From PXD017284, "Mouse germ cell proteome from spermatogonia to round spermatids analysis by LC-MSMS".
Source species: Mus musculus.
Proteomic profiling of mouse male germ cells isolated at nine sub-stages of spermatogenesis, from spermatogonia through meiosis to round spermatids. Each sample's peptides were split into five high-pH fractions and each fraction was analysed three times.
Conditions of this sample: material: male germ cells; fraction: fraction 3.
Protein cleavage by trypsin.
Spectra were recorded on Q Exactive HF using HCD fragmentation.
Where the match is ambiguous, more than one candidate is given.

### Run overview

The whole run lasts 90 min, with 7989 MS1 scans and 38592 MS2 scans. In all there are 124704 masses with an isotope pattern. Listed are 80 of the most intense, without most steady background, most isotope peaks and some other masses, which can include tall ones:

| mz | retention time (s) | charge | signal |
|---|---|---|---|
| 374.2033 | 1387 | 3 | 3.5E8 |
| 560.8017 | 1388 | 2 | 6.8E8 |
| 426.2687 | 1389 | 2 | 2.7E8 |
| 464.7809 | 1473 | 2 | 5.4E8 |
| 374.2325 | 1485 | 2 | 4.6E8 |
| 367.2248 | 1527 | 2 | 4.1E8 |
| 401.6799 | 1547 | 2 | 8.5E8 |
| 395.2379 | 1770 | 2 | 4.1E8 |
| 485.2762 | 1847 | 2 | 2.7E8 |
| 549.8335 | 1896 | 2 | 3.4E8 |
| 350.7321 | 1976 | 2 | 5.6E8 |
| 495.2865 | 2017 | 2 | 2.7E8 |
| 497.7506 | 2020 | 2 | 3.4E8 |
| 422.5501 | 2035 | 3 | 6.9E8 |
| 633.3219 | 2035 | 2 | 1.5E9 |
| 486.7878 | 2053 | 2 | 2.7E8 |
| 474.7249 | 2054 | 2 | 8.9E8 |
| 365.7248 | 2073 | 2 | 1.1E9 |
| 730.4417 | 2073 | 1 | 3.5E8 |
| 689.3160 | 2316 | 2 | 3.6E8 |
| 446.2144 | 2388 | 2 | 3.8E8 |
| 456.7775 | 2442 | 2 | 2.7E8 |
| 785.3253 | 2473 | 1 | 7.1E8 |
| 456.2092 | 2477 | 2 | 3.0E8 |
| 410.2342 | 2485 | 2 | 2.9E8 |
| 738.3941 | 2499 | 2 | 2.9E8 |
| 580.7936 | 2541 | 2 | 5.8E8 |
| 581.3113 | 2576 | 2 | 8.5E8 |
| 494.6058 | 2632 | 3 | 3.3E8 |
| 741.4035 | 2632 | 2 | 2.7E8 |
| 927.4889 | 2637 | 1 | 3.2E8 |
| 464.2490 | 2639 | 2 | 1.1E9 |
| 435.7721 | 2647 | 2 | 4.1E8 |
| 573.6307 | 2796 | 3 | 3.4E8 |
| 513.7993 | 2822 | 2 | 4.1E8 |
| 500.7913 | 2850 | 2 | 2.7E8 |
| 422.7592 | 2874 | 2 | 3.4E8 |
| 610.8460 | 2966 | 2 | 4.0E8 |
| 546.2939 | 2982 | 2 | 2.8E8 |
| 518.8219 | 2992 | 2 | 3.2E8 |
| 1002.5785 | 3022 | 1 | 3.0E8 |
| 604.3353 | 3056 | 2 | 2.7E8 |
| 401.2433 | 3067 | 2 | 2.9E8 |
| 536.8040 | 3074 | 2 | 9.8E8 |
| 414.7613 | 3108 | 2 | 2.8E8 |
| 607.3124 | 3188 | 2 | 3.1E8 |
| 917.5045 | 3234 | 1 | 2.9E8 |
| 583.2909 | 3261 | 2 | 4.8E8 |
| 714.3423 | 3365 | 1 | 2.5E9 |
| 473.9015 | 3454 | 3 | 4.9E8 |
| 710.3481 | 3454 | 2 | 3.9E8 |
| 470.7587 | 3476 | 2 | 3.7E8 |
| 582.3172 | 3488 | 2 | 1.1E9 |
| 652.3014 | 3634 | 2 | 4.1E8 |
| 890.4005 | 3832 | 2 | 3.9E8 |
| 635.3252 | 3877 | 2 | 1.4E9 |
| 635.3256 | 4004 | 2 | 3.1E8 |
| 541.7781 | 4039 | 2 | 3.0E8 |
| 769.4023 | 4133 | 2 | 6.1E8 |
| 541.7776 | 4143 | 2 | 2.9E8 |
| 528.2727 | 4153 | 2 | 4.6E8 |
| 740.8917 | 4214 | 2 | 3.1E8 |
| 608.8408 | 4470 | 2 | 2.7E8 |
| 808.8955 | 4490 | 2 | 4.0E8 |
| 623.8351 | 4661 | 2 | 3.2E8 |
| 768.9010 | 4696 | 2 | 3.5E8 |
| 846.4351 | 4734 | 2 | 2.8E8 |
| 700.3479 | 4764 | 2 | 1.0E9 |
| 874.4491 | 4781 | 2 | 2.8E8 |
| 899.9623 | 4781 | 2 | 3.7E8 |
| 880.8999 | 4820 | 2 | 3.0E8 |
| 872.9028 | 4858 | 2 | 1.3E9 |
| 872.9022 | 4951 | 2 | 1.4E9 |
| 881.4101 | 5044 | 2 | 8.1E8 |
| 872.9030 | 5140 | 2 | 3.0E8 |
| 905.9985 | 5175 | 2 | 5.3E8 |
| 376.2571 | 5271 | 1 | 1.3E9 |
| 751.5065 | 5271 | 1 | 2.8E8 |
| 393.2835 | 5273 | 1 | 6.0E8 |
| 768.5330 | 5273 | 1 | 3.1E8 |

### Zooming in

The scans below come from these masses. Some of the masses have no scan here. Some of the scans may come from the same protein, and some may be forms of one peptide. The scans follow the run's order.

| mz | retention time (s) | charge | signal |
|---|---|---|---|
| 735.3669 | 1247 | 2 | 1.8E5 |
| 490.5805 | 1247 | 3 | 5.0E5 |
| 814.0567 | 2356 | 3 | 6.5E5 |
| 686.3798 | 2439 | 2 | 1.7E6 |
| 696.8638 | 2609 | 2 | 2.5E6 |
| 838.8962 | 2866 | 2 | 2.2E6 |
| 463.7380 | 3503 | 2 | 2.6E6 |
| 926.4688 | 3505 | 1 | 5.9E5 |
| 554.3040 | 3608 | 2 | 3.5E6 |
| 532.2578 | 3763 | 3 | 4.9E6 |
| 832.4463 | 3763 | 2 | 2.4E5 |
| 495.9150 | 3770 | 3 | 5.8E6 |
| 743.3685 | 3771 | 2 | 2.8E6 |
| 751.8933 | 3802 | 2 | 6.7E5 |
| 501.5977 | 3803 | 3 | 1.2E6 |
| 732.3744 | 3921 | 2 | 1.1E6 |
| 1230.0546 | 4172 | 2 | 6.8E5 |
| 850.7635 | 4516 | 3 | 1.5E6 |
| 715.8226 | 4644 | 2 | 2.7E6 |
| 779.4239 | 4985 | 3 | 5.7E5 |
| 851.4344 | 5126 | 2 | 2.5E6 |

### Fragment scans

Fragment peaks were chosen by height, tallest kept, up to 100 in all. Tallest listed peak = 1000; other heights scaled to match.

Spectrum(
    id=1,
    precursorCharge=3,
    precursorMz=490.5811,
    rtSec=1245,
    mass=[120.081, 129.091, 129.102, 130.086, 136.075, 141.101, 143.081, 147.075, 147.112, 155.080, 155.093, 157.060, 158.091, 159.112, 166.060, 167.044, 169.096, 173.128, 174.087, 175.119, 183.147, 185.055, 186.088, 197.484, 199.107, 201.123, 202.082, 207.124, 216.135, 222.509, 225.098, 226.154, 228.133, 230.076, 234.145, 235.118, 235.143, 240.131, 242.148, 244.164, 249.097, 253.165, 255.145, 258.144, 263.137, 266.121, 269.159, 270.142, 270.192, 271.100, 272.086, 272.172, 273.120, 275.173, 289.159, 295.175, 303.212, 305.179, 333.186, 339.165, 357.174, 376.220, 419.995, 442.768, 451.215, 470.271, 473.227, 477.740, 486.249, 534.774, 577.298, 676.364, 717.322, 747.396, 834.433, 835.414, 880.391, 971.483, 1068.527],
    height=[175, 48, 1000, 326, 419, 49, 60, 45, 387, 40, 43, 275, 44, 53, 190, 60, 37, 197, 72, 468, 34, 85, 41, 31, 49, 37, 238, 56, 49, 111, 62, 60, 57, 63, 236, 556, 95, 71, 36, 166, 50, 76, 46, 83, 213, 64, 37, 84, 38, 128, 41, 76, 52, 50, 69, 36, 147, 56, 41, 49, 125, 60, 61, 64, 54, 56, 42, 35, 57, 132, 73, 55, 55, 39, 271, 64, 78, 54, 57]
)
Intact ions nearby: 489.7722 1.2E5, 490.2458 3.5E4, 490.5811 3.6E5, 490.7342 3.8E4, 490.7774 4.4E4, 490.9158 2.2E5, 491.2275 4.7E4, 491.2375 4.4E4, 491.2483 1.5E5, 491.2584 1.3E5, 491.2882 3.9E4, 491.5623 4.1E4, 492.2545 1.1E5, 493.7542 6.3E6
Labelled peaks:
ion	m/z
y1 +K	147.112
y2 +S	234.145
y3 +A	305.179
y4 +A	376.220
y6 +SN	577.298
y7 +V	676.364
y8 +A	747.396
y9 +S	834.433
y10 +H	971.483
y10++	486.249
y11 +P	1068.527
y11++	534.774
b2 +SN	202.082
y1-H2O	129.102
y1-NH3	130.086
y2-H2O	216.135
y5-NH3	473.227
y10-NH3++	477.740
b2-NH3	185.055
b3-H2O	271.100
b3-NH3	272.086
a2	174.087
SAV internal	258.144
SNA internal	273.120
Candidate: SNSLPHSAVSNAASK, 99%
Source protein: WD repeat-containing protein 20 (Wdr20, Q9D5R2)

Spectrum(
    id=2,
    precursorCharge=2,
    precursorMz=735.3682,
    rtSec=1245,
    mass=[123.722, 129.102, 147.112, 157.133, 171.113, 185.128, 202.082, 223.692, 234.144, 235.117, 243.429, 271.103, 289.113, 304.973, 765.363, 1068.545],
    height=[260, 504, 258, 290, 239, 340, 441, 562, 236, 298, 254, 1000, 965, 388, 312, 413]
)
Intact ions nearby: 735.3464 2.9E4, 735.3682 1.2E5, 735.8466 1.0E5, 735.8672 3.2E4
The same neutral mass as scan 1, in a different charge state and at about the same time. Shared peaks include scan 1's b2, y1, y2 and y11.
Labelled peaks:
ion	m/z
y1 +K	147.112
y2 +S	234.144
y11	1068.545
b2 +SN	202.082
b3 +S	289.113
y1-H2O	129.102
b3-H2O	271.103
AV internal	171.113
PH internal	235.117
Candidate: SNSLPHSAVSNAASK, 90%
Source protein: WD repeat-containing protein 20 (Wdr20, Q9D5R2)

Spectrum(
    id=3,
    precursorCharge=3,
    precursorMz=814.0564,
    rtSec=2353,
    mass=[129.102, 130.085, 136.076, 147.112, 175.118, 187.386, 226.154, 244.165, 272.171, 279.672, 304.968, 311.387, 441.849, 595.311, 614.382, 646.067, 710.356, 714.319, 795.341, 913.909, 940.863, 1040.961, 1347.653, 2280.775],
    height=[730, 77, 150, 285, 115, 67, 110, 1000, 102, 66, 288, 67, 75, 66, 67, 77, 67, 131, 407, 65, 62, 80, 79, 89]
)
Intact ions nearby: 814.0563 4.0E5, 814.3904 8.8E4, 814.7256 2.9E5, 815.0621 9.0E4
Labelled peaks:
ion	m/z
y1 +K	147.112
y2 +P	244.165
y6	614.382
y11++	595.311
y1-H2O	129.102
y1-NH3	130.085
y2-H2O	226.154
b20-NH3++	1040.961
Y immonium	136.076
Candidate: KLEESC(cam)SGSVSSTYSHSALSVPK, 60%; another sequence or form, 40%
Source protein: Transcriptional regulator ATRX (Atrx, Q61687), if the peptide is right

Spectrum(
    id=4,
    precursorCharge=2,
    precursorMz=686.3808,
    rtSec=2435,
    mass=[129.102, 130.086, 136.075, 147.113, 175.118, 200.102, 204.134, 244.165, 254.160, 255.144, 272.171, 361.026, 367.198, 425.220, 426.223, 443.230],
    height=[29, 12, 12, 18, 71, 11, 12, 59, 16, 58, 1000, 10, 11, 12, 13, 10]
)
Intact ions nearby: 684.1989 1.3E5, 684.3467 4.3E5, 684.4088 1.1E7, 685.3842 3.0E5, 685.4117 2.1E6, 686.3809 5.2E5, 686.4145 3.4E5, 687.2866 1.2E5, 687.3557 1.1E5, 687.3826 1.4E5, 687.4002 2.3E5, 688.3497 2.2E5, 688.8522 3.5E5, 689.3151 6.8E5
Labelled peaks: nothing assigned
Candidate: not identified

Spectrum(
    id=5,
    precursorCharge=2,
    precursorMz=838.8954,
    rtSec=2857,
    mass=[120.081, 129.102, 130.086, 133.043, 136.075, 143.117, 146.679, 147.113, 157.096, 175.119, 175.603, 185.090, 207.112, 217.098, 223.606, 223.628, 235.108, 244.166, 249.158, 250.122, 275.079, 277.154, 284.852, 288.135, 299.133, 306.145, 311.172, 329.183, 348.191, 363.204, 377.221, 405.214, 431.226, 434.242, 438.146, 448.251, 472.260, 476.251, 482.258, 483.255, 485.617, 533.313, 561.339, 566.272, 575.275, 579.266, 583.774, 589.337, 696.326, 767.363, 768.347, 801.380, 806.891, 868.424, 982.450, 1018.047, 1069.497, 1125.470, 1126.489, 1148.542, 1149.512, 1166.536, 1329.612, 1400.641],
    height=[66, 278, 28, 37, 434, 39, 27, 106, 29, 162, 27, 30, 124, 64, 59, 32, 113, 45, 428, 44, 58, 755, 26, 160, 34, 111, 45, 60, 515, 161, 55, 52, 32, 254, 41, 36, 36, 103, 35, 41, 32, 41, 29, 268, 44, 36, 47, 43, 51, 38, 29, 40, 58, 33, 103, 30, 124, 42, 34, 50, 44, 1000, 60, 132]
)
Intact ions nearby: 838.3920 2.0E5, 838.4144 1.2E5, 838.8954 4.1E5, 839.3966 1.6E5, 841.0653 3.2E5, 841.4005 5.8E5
Labelled peaks:
ion	m/z
y1 +R	175.119
y6	696.326
y7 +A	767.363
y8 +T	868.424
y9 +N	982.450
y10 +S	1069.497
y11 +P	1166.536
y11++	583.774
y12 +Y	1329.612
y13 +A	1400.641
b2 +IY	277.154
b3 +A	348.191
y11-H2O	1148.542
y11-NH3	1149.512
a2	249.158
PS-CO internal	157.096
PS internal	185.090
YA-CO internal	207.112
YA internal	235.108
TGF-H2O internal	288.135
PSN internal	299.133
TGF internal	306.145
F immonium	120.081
Y immonium	136.075
Candidate: IYAYPSNTASETGFR, 99%
Source protein: Transmembrane protein 192 (Tmem192, Q9CXT7)

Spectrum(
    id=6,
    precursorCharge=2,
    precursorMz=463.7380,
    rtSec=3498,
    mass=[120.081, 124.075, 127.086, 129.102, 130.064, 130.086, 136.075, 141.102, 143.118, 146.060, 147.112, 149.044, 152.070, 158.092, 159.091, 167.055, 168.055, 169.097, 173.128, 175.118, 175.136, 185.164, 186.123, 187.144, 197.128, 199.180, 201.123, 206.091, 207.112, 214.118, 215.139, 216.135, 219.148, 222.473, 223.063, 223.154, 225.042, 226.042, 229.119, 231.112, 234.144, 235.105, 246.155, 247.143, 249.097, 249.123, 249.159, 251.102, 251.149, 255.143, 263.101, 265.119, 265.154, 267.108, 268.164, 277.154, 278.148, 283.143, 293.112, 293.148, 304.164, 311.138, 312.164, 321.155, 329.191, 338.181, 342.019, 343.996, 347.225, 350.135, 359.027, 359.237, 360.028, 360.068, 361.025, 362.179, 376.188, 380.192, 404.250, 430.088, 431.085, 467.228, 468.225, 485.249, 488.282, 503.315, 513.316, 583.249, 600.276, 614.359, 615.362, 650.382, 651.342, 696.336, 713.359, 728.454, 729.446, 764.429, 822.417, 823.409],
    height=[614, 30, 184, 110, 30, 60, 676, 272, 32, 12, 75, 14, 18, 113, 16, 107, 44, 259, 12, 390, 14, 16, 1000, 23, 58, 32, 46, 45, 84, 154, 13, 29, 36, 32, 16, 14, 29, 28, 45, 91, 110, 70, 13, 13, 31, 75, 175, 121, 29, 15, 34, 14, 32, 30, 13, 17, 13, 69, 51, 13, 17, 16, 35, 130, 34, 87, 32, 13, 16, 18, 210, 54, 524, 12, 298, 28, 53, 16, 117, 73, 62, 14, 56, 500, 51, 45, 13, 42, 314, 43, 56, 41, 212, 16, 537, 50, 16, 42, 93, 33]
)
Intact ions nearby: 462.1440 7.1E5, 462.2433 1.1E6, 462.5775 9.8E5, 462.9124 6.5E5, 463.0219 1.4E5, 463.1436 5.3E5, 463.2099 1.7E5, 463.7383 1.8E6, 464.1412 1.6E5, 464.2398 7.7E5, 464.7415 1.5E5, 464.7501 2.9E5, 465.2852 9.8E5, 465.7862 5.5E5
Labelled peaks:
ion	m/z
y1 +R	175.118
y2 +Y	338.181
y3 +F	485.249
y4 +D	600.276
y5 +L	713.359
b2 +NV	214.118
y1-NH3	158.092
y2-NH3	321.155
y3-NH3	468.225
y4-NH3	583.249
y5-NH3	696.336
a2	186.123
LD-CO internal	201.123
LD internal	229.119
DF-CO internal	235.105
DF internal	263.101
FY-CO internal	283.143
FY internal	311.138
LDF internal	376.188
F immonium	120.081
Y immonium	136.075
Candidate: NVLDFYR, 99%
Source protein: Nonsense-mediated mRNA decay factor SMG5 (Smg5, Q6ZPY2)
Another precursor seems to contribute: EFFVGLSK [z=2] - y1 147.112, y2 234.144, y3 347.225, y4 404.250, y5 503.315, y6 650.382

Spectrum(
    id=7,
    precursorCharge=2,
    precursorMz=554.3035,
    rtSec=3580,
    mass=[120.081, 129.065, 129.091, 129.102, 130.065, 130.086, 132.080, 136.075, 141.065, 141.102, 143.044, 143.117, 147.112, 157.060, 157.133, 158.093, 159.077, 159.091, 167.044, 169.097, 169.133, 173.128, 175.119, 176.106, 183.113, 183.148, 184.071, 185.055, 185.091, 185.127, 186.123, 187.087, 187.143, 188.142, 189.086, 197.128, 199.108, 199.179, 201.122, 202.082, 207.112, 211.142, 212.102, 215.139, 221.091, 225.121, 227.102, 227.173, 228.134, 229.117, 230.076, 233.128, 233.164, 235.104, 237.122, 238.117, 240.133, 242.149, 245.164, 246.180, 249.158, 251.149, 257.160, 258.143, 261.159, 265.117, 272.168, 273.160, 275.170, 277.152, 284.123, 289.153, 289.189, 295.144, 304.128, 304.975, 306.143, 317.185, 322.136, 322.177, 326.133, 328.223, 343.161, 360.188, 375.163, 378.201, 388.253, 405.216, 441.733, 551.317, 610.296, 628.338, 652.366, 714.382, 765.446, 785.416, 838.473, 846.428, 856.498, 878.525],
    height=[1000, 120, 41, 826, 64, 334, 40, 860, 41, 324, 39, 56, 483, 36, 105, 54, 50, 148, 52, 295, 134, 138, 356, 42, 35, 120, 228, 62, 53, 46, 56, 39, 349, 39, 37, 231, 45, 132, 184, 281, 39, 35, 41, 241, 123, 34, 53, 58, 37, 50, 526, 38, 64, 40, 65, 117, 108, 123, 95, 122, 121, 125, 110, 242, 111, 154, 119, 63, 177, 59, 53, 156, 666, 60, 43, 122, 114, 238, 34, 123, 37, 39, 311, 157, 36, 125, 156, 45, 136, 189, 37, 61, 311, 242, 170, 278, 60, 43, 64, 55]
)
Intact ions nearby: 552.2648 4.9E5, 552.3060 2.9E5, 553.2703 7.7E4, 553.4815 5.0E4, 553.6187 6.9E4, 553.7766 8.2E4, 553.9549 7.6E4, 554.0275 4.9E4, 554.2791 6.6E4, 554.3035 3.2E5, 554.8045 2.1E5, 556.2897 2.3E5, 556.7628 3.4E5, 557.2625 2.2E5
Labelled peaks:
ion	m/z
y1 +K	147.112
y2 +Q	275.170
y3 +L	388.253
y4 +Y	551.317
y5 +T	652.366
y6 +I	765.446
y7 +L	878.525
b2 +ND	230.076
b3 +L	343.161
y1-H2O	129.102
y1-NH3	130.086
y2-H2O	257.160
y2-NH3	258.143
b3-NH3	326.133
a2	202.082
LIT internal	328.223
ITY-H2O internal	360.188
ITY internal	378.201
Y immonium	136.075
Candidate: NDLITYLQK, 99%
Source protein: E3 ubiquitin-protein ligase HECTD1 (Hectd1, Q69ZR2)

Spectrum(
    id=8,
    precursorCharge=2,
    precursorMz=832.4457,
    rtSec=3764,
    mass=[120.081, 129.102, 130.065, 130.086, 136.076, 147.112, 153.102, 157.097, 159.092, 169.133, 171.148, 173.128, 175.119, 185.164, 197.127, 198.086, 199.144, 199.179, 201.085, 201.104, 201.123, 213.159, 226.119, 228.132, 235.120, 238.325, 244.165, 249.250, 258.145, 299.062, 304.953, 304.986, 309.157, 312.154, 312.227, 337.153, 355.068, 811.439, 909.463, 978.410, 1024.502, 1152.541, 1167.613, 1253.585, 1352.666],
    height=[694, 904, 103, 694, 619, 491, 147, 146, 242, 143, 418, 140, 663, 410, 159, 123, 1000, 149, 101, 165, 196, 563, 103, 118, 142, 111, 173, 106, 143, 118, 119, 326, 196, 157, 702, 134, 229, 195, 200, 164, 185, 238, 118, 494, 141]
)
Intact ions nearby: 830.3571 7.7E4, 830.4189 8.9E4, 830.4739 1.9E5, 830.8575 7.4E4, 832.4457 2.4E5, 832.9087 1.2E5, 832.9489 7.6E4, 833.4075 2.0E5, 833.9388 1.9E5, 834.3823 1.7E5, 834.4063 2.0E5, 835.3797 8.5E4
Labelled peaks:
ion	m/z
y1 +K	147.112
y9	909.463
y10 +N(deam)	1024.502
y12 +GA	1152.541
y13 +T	1253.585
y14 +V	1352.666
b2 +VV	199.144
b3 +L	312.227
y1-H2O	129.102
y1-NH3	130.086
y2-NH3	201.123
a2	171.148
VL-CO internal	185.164
VL internal	213.159
GIG internal	228.132
VTG internal	258.145
F immonium	120.081
Candidate: VVLVTGAN(deam)SGIGFETAK, 90%
Source protein: WW domain-containing oxidoreductase (Wwox, Q91WL8)

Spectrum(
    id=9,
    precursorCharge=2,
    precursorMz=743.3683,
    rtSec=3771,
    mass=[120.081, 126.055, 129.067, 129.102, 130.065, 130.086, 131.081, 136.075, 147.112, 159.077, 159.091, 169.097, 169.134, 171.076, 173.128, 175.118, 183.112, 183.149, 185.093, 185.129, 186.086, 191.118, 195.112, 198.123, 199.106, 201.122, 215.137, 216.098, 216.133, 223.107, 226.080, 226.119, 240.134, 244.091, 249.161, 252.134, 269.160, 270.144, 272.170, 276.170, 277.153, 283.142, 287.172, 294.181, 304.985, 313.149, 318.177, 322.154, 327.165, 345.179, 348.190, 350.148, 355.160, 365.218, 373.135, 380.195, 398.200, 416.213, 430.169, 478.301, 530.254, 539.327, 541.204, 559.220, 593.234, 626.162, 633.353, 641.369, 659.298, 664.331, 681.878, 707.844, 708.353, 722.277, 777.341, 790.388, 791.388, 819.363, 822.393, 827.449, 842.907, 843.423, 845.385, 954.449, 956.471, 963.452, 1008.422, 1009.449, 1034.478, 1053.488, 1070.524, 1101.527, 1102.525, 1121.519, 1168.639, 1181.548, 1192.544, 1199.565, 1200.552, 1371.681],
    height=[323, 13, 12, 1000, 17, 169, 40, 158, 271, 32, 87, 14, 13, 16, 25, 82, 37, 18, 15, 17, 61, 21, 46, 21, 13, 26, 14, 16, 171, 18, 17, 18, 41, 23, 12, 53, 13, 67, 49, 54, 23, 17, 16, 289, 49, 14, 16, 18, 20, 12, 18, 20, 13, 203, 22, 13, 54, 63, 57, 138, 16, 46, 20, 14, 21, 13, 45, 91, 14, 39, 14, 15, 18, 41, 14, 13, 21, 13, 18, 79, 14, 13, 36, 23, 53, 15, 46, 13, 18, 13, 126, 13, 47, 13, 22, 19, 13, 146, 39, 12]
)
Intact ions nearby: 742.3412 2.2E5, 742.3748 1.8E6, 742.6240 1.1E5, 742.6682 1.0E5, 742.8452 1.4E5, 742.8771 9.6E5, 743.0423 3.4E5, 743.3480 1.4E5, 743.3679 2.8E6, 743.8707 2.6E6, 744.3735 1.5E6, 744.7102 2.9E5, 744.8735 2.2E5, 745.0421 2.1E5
Labelled peaks:
ion	m/z
y1 +K	147.112
y2 +F	294.181
y3 +A	365.218
y4 +L	478.301
y5 +Y	641.369
y6 +W	827.449
y7 +E	956.471
y8 +N	1070.524
y9 +E	1199.565
y10++ +K	664.331
y11++ +S	707.844
b2 +AS	159.077
b3 +K	287.172
b4 +E	416.213
b5 +N	530.254
b6 +E	659.298
b7 +W	845.385
b9 +YL	1121.519
b10 +A	1192.544
y1-H2O	129.102
y1-NH3	130.086
y2-H2O	276.170
y2-NH3	277.153
y3-NH3	348.190
y8-NH3	1053.488
y9-H2O	1181.548
b3-H2O	269.160
b3-NH3	270.144
b4-H2O	398.200
a2	131.081
LA internal	185.129
SK-H2O internal	198.123
EN-CO internal	216.098
SK internal	216.133
EN-H2O internal	226.080
EN internal	244.091
WY-CO internal	322.154
SKE-H2O internal	327.165
SKE internal	345.179
WY internal	350.148
ENE internal	373.135
NEW internal	430.169
NEWY internal	593.234
F immonium	120.081
Y immonium	136.075
W immonium	159.091
Candidate: ASKENEWYLAFK, 99%
Source protein: DNA mismatch repair protein Msh2 (Msh2, P43247)

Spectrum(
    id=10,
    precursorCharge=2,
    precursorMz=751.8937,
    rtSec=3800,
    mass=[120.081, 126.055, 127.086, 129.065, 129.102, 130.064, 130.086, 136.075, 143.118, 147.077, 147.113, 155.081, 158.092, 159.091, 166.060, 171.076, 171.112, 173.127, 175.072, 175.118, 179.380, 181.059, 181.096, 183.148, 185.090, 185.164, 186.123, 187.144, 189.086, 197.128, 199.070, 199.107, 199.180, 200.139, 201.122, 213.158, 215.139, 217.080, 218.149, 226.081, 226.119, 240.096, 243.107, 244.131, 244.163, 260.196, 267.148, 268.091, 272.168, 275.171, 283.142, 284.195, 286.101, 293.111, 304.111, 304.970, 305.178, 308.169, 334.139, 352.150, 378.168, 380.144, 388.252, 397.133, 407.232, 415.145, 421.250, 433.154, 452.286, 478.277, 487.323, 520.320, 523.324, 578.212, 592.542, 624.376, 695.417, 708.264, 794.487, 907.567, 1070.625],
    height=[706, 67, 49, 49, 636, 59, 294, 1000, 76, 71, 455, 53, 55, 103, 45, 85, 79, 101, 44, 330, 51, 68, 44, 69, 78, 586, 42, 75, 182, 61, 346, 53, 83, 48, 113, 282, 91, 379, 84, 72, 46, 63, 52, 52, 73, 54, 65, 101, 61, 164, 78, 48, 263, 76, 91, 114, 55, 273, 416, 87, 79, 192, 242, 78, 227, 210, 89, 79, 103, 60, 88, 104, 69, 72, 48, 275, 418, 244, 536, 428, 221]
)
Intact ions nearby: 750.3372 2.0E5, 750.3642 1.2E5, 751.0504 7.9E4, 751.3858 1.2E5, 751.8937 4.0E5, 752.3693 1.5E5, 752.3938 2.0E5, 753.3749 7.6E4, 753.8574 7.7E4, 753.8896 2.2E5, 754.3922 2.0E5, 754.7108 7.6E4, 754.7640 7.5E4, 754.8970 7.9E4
Labelled peaks:
ion	m/z
y1 +K	147.113
y2 +A	218.149
y3 +G	275.171
y4 +L	388.252
y5 +V	487.323
y6 +H	624.376
y7 +A	695.417
y8 +V	794.487
y9 +I	907.567
y10 +Y	1070.625
b2 +ES	217.080
b3 +S	304.111
b4 +E	433.154
y1-H2O	129.102
y1-NH3	130.086
y2-H2O	200.139
y2-NH3	201.122
b2-H2O	199.070
b3-H2O	286.101
b4-H2O	415.145
b5-H2O	578.212
a2	189.086
GA internal	129.065
VA-CO internal	143.118
SS-CO internal	147.077
VA internal	171.112
SS internal	175.072
IV-CO internal	185.164
IV internal	213.158
IVA internal	284.195
EY internal	293.111
VAH internal	308.169
SEY internal	380.144
IVAH internal	421.250
Y immonium	136.075
Candidate: ESSEYIVAHVLGAK, 99%
Source protein: MTRF1L release factor glutamine methyltransferase (Hemk1, Q921L7)

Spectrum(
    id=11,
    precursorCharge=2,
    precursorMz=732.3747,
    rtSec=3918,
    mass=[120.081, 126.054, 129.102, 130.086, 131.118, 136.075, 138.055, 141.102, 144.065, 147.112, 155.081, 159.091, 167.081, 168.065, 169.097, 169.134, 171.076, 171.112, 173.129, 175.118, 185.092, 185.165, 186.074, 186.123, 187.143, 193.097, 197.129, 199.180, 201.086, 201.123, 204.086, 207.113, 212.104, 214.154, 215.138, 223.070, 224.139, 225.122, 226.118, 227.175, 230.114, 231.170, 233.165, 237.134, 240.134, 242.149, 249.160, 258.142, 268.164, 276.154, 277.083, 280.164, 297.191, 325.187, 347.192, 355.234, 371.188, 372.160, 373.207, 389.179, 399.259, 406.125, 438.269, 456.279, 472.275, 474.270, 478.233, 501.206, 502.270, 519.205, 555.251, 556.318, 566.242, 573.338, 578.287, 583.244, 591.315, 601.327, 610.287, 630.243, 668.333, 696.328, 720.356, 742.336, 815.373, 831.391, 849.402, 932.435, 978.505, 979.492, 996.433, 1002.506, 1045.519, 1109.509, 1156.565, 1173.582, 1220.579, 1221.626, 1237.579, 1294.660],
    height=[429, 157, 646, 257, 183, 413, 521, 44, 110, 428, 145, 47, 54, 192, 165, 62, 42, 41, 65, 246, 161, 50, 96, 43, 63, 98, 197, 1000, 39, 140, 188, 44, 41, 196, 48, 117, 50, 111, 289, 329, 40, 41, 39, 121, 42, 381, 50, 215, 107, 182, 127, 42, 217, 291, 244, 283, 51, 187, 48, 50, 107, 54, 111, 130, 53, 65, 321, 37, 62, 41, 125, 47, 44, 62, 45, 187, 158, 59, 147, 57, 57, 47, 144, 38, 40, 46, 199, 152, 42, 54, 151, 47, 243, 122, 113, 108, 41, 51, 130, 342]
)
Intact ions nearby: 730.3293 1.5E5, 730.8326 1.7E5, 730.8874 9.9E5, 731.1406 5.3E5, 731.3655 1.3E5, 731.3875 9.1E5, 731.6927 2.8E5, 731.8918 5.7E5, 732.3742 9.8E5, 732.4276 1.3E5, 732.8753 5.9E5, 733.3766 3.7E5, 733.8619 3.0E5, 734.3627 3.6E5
Labelled peaks:
ion	m/z
y1 +K	147.112
y2 +E	276.154
y3 +A	347.192
y4 +M	478.233
y5 +I	591.315
y6 +E	720.356
y7 +E	849.402
y8 +M(ox)	996.433
y10 +QL	1237.579
b2 +LI	227.175
b3 +Q	355.234
y1-H2O	129.102
y1-NH3	130.086
y2-H2O	258.142
y7-H2O	831.391
y8-CH4SO	932.435
y9-CH4SO	1045.519
y10-CH4SO	1173.582
y10-H2O++	610.287
a2	199.180
M(ox)EE internal	406.125
IQLM(ox) internal	502.270
Candidate: LIQLM(ox)EEIMAEK, 99%
Source protein: Probable ATP-dependent RNA helicase DDX17 (Ddx17, Q501J6)

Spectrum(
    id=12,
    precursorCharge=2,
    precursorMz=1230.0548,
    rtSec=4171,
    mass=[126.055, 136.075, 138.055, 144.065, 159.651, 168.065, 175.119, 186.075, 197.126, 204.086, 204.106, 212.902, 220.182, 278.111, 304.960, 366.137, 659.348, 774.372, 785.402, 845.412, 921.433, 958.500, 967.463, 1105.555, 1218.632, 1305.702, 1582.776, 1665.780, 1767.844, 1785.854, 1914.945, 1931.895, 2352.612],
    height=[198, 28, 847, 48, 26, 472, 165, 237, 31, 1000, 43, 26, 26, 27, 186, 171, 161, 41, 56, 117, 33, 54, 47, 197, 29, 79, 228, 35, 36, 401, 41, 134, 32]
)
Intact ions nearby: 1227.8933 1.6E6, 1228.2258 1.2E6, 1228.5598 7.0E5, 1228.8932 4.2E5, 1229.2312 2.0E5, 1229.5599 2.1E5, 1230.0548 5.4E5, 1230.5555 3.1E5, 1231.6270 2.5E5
Labelled peaks:
ion	m/z
y1 +R	175.119
y5	659.348
y6 +D	774.372
y7 +A	845.412
y8 +L	958.500
y9 +F	1105.555
y10 +I	1218.632
y11 +S	1305.702
b2 +NY	278.111
HexNAc fragment	138.055
HexNAc fragment	144.065
HexNAc-2H2O	168.065
HexNAc-H2O	186.075
HexNAc	204.086
HexHexNAc	366.137
Y0	1582.776
Y1	1785.854
Y1+Fuc	1931.895
Y immonium	136.075
Candidate: N(HexNAc2Hex2Fuc1)YSIFLADINQER, 90%
Source protein: Palmitoyl-protein thioesterase 1 (Ppt1, O88531)

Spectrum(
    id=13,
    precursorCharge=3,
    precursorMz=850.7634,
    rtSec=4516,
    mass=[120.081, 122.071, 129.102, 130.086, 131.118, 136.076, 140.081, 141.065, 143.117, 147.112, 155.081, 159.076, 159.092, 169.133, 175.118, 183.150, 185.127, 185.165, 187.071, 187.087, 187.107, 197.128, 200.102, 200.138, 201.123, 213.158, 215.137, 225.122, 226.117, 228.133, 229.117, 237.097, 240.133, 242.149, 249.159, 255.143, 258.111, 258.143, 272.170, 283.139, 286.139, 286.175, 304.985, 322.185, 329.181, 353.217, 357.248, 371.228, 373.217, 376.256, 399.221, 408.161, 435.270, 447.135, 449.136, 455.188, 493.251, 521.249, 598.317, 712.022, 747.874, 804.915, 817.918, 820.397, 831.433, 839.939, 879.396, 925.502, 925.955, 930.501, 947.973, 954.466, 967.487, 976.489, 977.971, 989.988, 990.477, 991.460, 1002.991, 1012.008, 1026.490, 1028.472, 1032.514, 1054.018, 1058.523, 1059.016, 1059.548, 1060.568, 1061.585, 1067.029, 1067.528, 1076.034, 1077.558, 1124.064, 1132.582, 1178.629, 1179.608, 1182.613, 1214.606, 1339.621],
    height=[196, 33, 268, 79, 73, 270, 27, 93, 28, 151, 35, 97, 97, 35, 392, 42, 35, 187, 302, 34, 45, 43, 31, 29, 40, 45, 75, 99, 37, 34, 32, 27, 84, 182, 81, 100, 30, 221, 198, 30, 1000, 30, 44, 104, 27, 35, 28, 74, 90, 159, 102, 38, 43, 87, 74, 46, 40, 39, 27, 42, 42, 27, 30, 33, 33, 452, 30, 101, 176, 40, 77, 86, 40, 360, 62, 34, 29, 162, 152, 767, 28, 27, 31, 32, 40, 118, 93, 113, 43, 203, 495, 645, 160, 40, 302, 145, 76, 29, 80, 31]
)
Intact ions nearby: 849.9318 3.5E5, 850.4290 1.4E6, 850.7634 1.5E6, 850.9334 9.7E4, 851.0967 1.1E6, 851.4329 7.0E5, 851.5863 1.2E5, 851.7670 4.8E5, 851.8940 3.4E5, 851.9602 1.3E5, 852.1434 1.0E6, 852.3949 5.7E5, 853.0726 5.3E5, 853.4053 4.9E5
Labelled peaks: nothing assigned
Candidate: no confident match

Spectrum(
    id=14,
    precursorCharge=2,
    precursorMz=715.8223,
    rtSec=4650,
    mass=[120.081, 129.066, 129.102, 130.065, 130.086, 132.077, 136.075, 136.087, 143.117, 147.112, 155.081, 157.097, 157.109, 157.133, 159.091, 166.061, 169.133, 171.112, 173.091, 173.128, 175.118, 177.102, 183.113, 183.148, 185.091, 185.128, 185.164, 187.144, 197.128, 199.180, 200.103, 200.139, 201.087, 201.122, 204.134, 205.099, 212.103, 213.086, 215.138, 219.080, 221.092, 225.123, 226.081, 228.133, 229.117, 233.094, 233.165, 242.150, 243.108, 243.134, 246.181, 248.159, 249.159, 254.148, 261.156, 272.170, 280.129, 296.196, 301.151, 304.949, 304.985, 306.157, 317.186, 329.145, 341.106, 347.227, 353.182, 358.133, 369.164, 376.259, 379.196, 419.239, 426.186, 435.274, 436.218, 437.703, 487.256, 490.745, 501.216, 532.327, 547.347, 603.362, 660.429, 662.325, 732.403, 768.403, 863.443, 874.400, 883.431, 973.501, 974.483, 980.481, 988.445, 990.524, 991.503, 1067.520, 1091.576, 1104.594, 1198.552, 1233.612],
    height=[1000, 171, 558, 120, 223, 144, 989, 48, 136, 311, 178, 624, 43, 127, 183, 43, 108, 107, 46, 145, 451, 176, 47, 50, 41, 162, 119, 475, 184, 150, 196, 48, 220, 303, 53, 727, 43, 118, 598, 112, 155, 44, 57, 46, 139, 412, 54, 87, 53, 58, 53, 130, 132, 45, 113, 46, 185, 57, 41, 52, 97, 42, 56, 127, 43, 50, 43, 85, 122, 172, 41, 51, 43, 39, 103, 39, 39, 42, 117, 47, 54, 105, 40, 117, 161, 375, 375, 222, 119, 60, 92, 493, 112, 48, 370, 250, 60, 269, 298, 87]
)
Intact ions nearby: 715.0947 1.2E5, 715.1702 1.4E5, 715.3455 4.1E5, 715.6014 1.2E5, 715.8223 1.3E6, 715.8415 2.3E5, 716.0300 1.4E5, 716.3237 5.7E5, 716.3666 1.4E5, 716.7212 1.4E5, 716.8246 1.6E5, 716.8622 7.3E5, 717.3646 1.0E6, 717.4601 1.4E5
Labelled peaks:
ion	m/z
y1 +R	175.118
y3 +IF	435.274
y6 +GFE	768.403
y7 +D	883.431
y8 +P	980.481
y8++	490.745
y9 +S	1067.520
y10 +M	1198.552
b2 +TM	233.094
y1-H2O	157.109
a2	205.099
F immonium	120.081
Candidate: TMMSPDGFEIFR, 99%
Source protein: Trimethylguanosine synthase (Tgs1, Q923W1)

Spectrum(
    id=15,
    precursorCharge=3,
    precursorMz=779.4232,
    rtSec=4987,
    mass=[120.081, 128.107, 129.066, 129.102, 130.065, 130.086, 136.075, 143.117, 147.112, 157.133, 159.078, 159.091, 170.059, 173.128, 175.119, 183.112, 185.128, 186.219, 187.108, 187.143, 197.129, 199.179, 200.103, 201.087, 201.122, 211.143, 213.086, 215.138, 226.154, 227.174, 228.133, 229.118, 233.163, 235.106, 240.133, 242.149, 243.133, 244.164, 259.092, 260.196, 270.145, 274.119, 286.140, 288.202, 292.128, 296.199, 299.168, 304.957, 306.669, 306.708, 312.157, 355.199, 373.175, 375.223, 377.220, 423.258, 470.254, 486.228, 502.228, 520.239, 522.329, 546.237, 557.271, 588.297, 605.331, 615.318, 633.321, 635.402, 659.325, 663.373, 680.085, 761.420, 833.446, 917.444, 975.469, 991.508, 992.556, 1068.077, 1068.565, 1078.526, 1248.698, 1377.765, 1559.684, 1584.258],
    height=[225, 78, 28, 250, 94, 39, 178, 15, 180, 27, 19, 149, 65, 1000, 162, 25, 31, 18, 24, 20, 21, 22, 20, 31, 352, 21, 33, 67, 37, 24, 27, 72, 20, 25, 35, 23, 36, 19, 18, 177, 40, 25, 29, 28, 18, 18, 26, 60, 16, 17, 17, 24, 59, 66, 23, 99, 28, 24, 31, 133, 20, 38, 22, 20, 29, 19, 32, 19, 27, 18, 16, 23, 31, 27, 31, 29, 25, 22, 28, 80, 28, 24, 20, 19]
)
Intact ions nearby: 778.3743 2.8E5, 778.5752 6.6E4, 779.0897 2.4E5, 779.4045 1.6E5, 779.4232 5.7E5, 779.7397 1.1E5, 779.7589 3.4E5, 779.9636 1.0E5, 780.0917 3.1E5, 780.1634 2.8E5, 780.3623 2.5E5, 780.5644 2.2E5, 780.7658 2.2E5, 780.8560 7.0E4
Labelled peaks:
ion	m/z
y1 +K	147.112
y2 +L	260.196
y3 +Y	423.258
y4 +V	522.329
y5 +I	635.402
y8 +EDI	992.556
y10 +KQ	1248.698
y11 +E	1377.765
y18++	1068.077
b2 +TV	201.122
y1-H2O	129.102
y1-NH3	130.086
b2-H2O	183.112
b3-H2O	270.145
b5-H2O	470.254
a2	173.128
VS internal	187.108
II-CO internal	199.179
LE-CO internal	215.138
II internal	227.174
VE internal	229.118
LE internal	243.133
EE internal	259.092
Y immonium	136.075
Candidate: TVSSLEEIVEKQEDIIVYLK with an M+1 precursor, 90%
Source protein: Transmembrane protein 192 (Tmem192, Q9CXT7)

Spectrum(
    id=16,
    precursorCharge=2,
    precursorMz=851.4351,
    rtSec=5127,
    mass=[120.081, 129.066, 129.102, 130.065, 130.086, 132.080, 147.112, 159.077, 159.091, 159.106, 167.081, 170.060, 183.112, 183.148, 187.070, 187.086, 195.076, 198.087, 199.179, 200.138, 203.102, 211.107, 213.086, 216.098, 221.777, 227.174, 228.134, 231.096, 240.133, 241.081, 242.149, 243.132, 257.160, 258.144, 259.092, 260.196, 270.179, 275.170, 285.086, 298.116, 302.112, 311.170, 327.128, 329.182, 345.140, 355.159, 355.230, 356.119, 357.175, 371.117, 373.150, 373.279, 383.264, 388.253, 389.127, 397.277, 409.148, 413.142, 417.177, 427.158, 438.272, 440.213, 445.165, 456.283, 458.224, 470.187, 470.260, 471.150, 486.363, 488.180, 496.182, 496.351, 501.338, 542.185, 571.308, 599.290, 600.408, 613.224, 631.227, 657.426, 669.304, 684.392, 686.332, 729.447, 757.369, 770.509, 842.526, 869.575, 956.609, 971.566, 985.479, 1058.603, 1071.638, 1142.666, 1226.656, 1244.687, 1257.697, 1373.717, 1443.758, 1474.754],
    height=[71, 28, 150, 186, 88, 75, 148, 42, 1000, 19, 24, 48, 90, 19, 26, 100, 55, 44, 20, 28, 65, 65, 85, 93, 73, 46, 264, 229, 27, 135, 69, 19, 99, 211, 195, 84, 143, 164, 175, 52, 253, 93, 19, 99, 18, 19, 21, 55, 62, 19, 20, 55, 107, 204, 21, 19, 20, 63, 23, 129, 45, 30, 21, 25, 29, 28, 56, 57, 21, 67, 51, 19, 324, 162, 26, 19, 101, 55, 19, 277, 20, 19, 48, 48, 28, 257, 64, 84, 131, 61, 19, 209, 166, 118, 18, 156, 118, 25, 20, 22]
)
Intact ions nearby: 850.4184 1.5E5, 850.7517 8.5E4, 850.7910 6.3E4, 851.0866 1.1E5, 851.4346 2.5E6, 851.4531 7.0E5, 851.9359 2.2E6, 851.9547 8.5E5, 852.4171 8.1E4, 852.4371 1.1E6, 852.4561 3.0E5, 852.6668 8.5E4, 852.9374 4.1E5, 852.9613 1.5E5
Labelled peaks:
ion	m/z
y1 +K	147.112
y2 +Q	275.170
y3 +L	388.253
y4 +L	501.338
y5 +V	600.408
y6 +G	657.426
y7 +L	770.509
y8 +V	869.575
y9 +S	956.609
y10 +D	1071.638
y11 +A	1142.666
y12 +D	1257.697
y13 +W	1443.758
b2 +EE	259.092
b3 +W	445.165
b5 +DA	631.227
y1-H2O	129.102
y1-NH3	130.086
y2-H2O	257.160
y2-NH3	258.144
b2-H2O	241.081
b3-H2O	427.158
b4-H2O	542.185
b5-H2O	613.224
a2	231.096
a3	417.177
DA-CO internal	159.077
DA internal	187.070
LL-CO internal	199.179
LL internal	227.174
LQ internal	242.149
VLG internal	270.179
WD internal	302.112
LLQ internal	355.230
WDA internal	373.150
LGVL internal	383.264
DADS internal	389.127
W immonium	159.091
Candidate: EEWDADSVLGVLLQK, 99%
Source protein: Dual specificity protein phosphatase (Dusp9, Q7TNL7)

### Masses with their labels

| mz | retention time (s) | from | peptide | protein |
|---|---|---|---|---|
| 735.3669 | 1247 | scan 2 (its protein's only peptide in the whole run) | SNSLPHSAVSNAASK | Wdr20 (rests on one peptide) |
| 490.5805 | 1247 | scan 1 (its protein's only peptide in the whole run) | SNSLPHSAVSNAASK | Wdr20 (rests on one peptide) |
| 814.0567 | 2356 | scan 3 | KLEESC(cam)SGSVSSTYSHSALSVPK (uncertain) | Atrx, if the peptide is right |
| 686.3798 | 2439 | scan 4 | unknown | - |
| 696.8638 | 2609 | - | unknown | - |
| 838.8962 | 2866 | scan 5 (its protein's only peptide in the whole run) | IYAYPSNTASETGFR | Tmem192 (rests on one peptide) |
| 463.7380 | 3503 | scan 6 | NVLDFYR | Smg5 |
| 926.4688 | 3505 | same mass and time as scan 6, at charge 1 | NVLDFYR | Smg5 |
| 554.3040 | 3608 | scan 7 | NDLITYLQK | Hectd1 |
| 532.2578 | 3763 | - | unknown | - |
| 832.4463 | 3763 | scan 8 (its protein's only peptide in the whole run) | VVLVTGAN(deam)SGIGFETAK | Wwox (rests on one peptide) |
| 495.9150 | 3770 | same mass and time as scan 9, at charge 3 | ASKENEWYLAFK | Msh2 |
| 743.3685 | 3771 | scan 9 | ASKENEWYLAFK | Msh2 |
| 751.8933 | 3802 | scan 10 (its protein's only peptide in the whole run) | ESSEYIVAHVLGAK | Hemk1 (rests on one peptide) |
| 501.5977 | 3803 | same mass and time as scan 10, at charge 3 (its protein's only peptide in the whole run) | ESSEYIVAHVLGAK | Hemk1 (rests on one peptide) |
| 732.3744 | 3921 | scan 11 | LIQLM(ox)EEIMAEK | Ddx17 |
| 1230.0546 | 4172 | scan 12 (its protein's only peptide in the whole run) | N(HexNAc2Hex2Fuc1)YSIFLADINQER | Ppt1 (rests on one peptide) |
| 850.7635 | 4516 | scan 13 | unknown | - |
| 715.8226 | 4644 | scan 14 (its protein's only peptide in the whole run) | TMMSPDGFEIFR | Tgs1 (rests on one peptide) |
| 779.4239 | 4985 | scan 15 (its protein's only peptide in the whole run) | TVSSLEEIVEKQEDIIVYLK with an M+1 precursor | Tmem192 (rests on one peptide) |
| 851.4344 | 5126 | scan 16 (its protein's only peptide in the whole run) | EEWDADSVLGVLLQK | Dusp9 (rests on one peptide) |

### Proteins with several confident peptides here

- Scans 5 and 15: 2 peptides of Transmembrane protein 192 (Tmem192, Q9CXT7). These scans cover residues 212-246 of its 266 residues.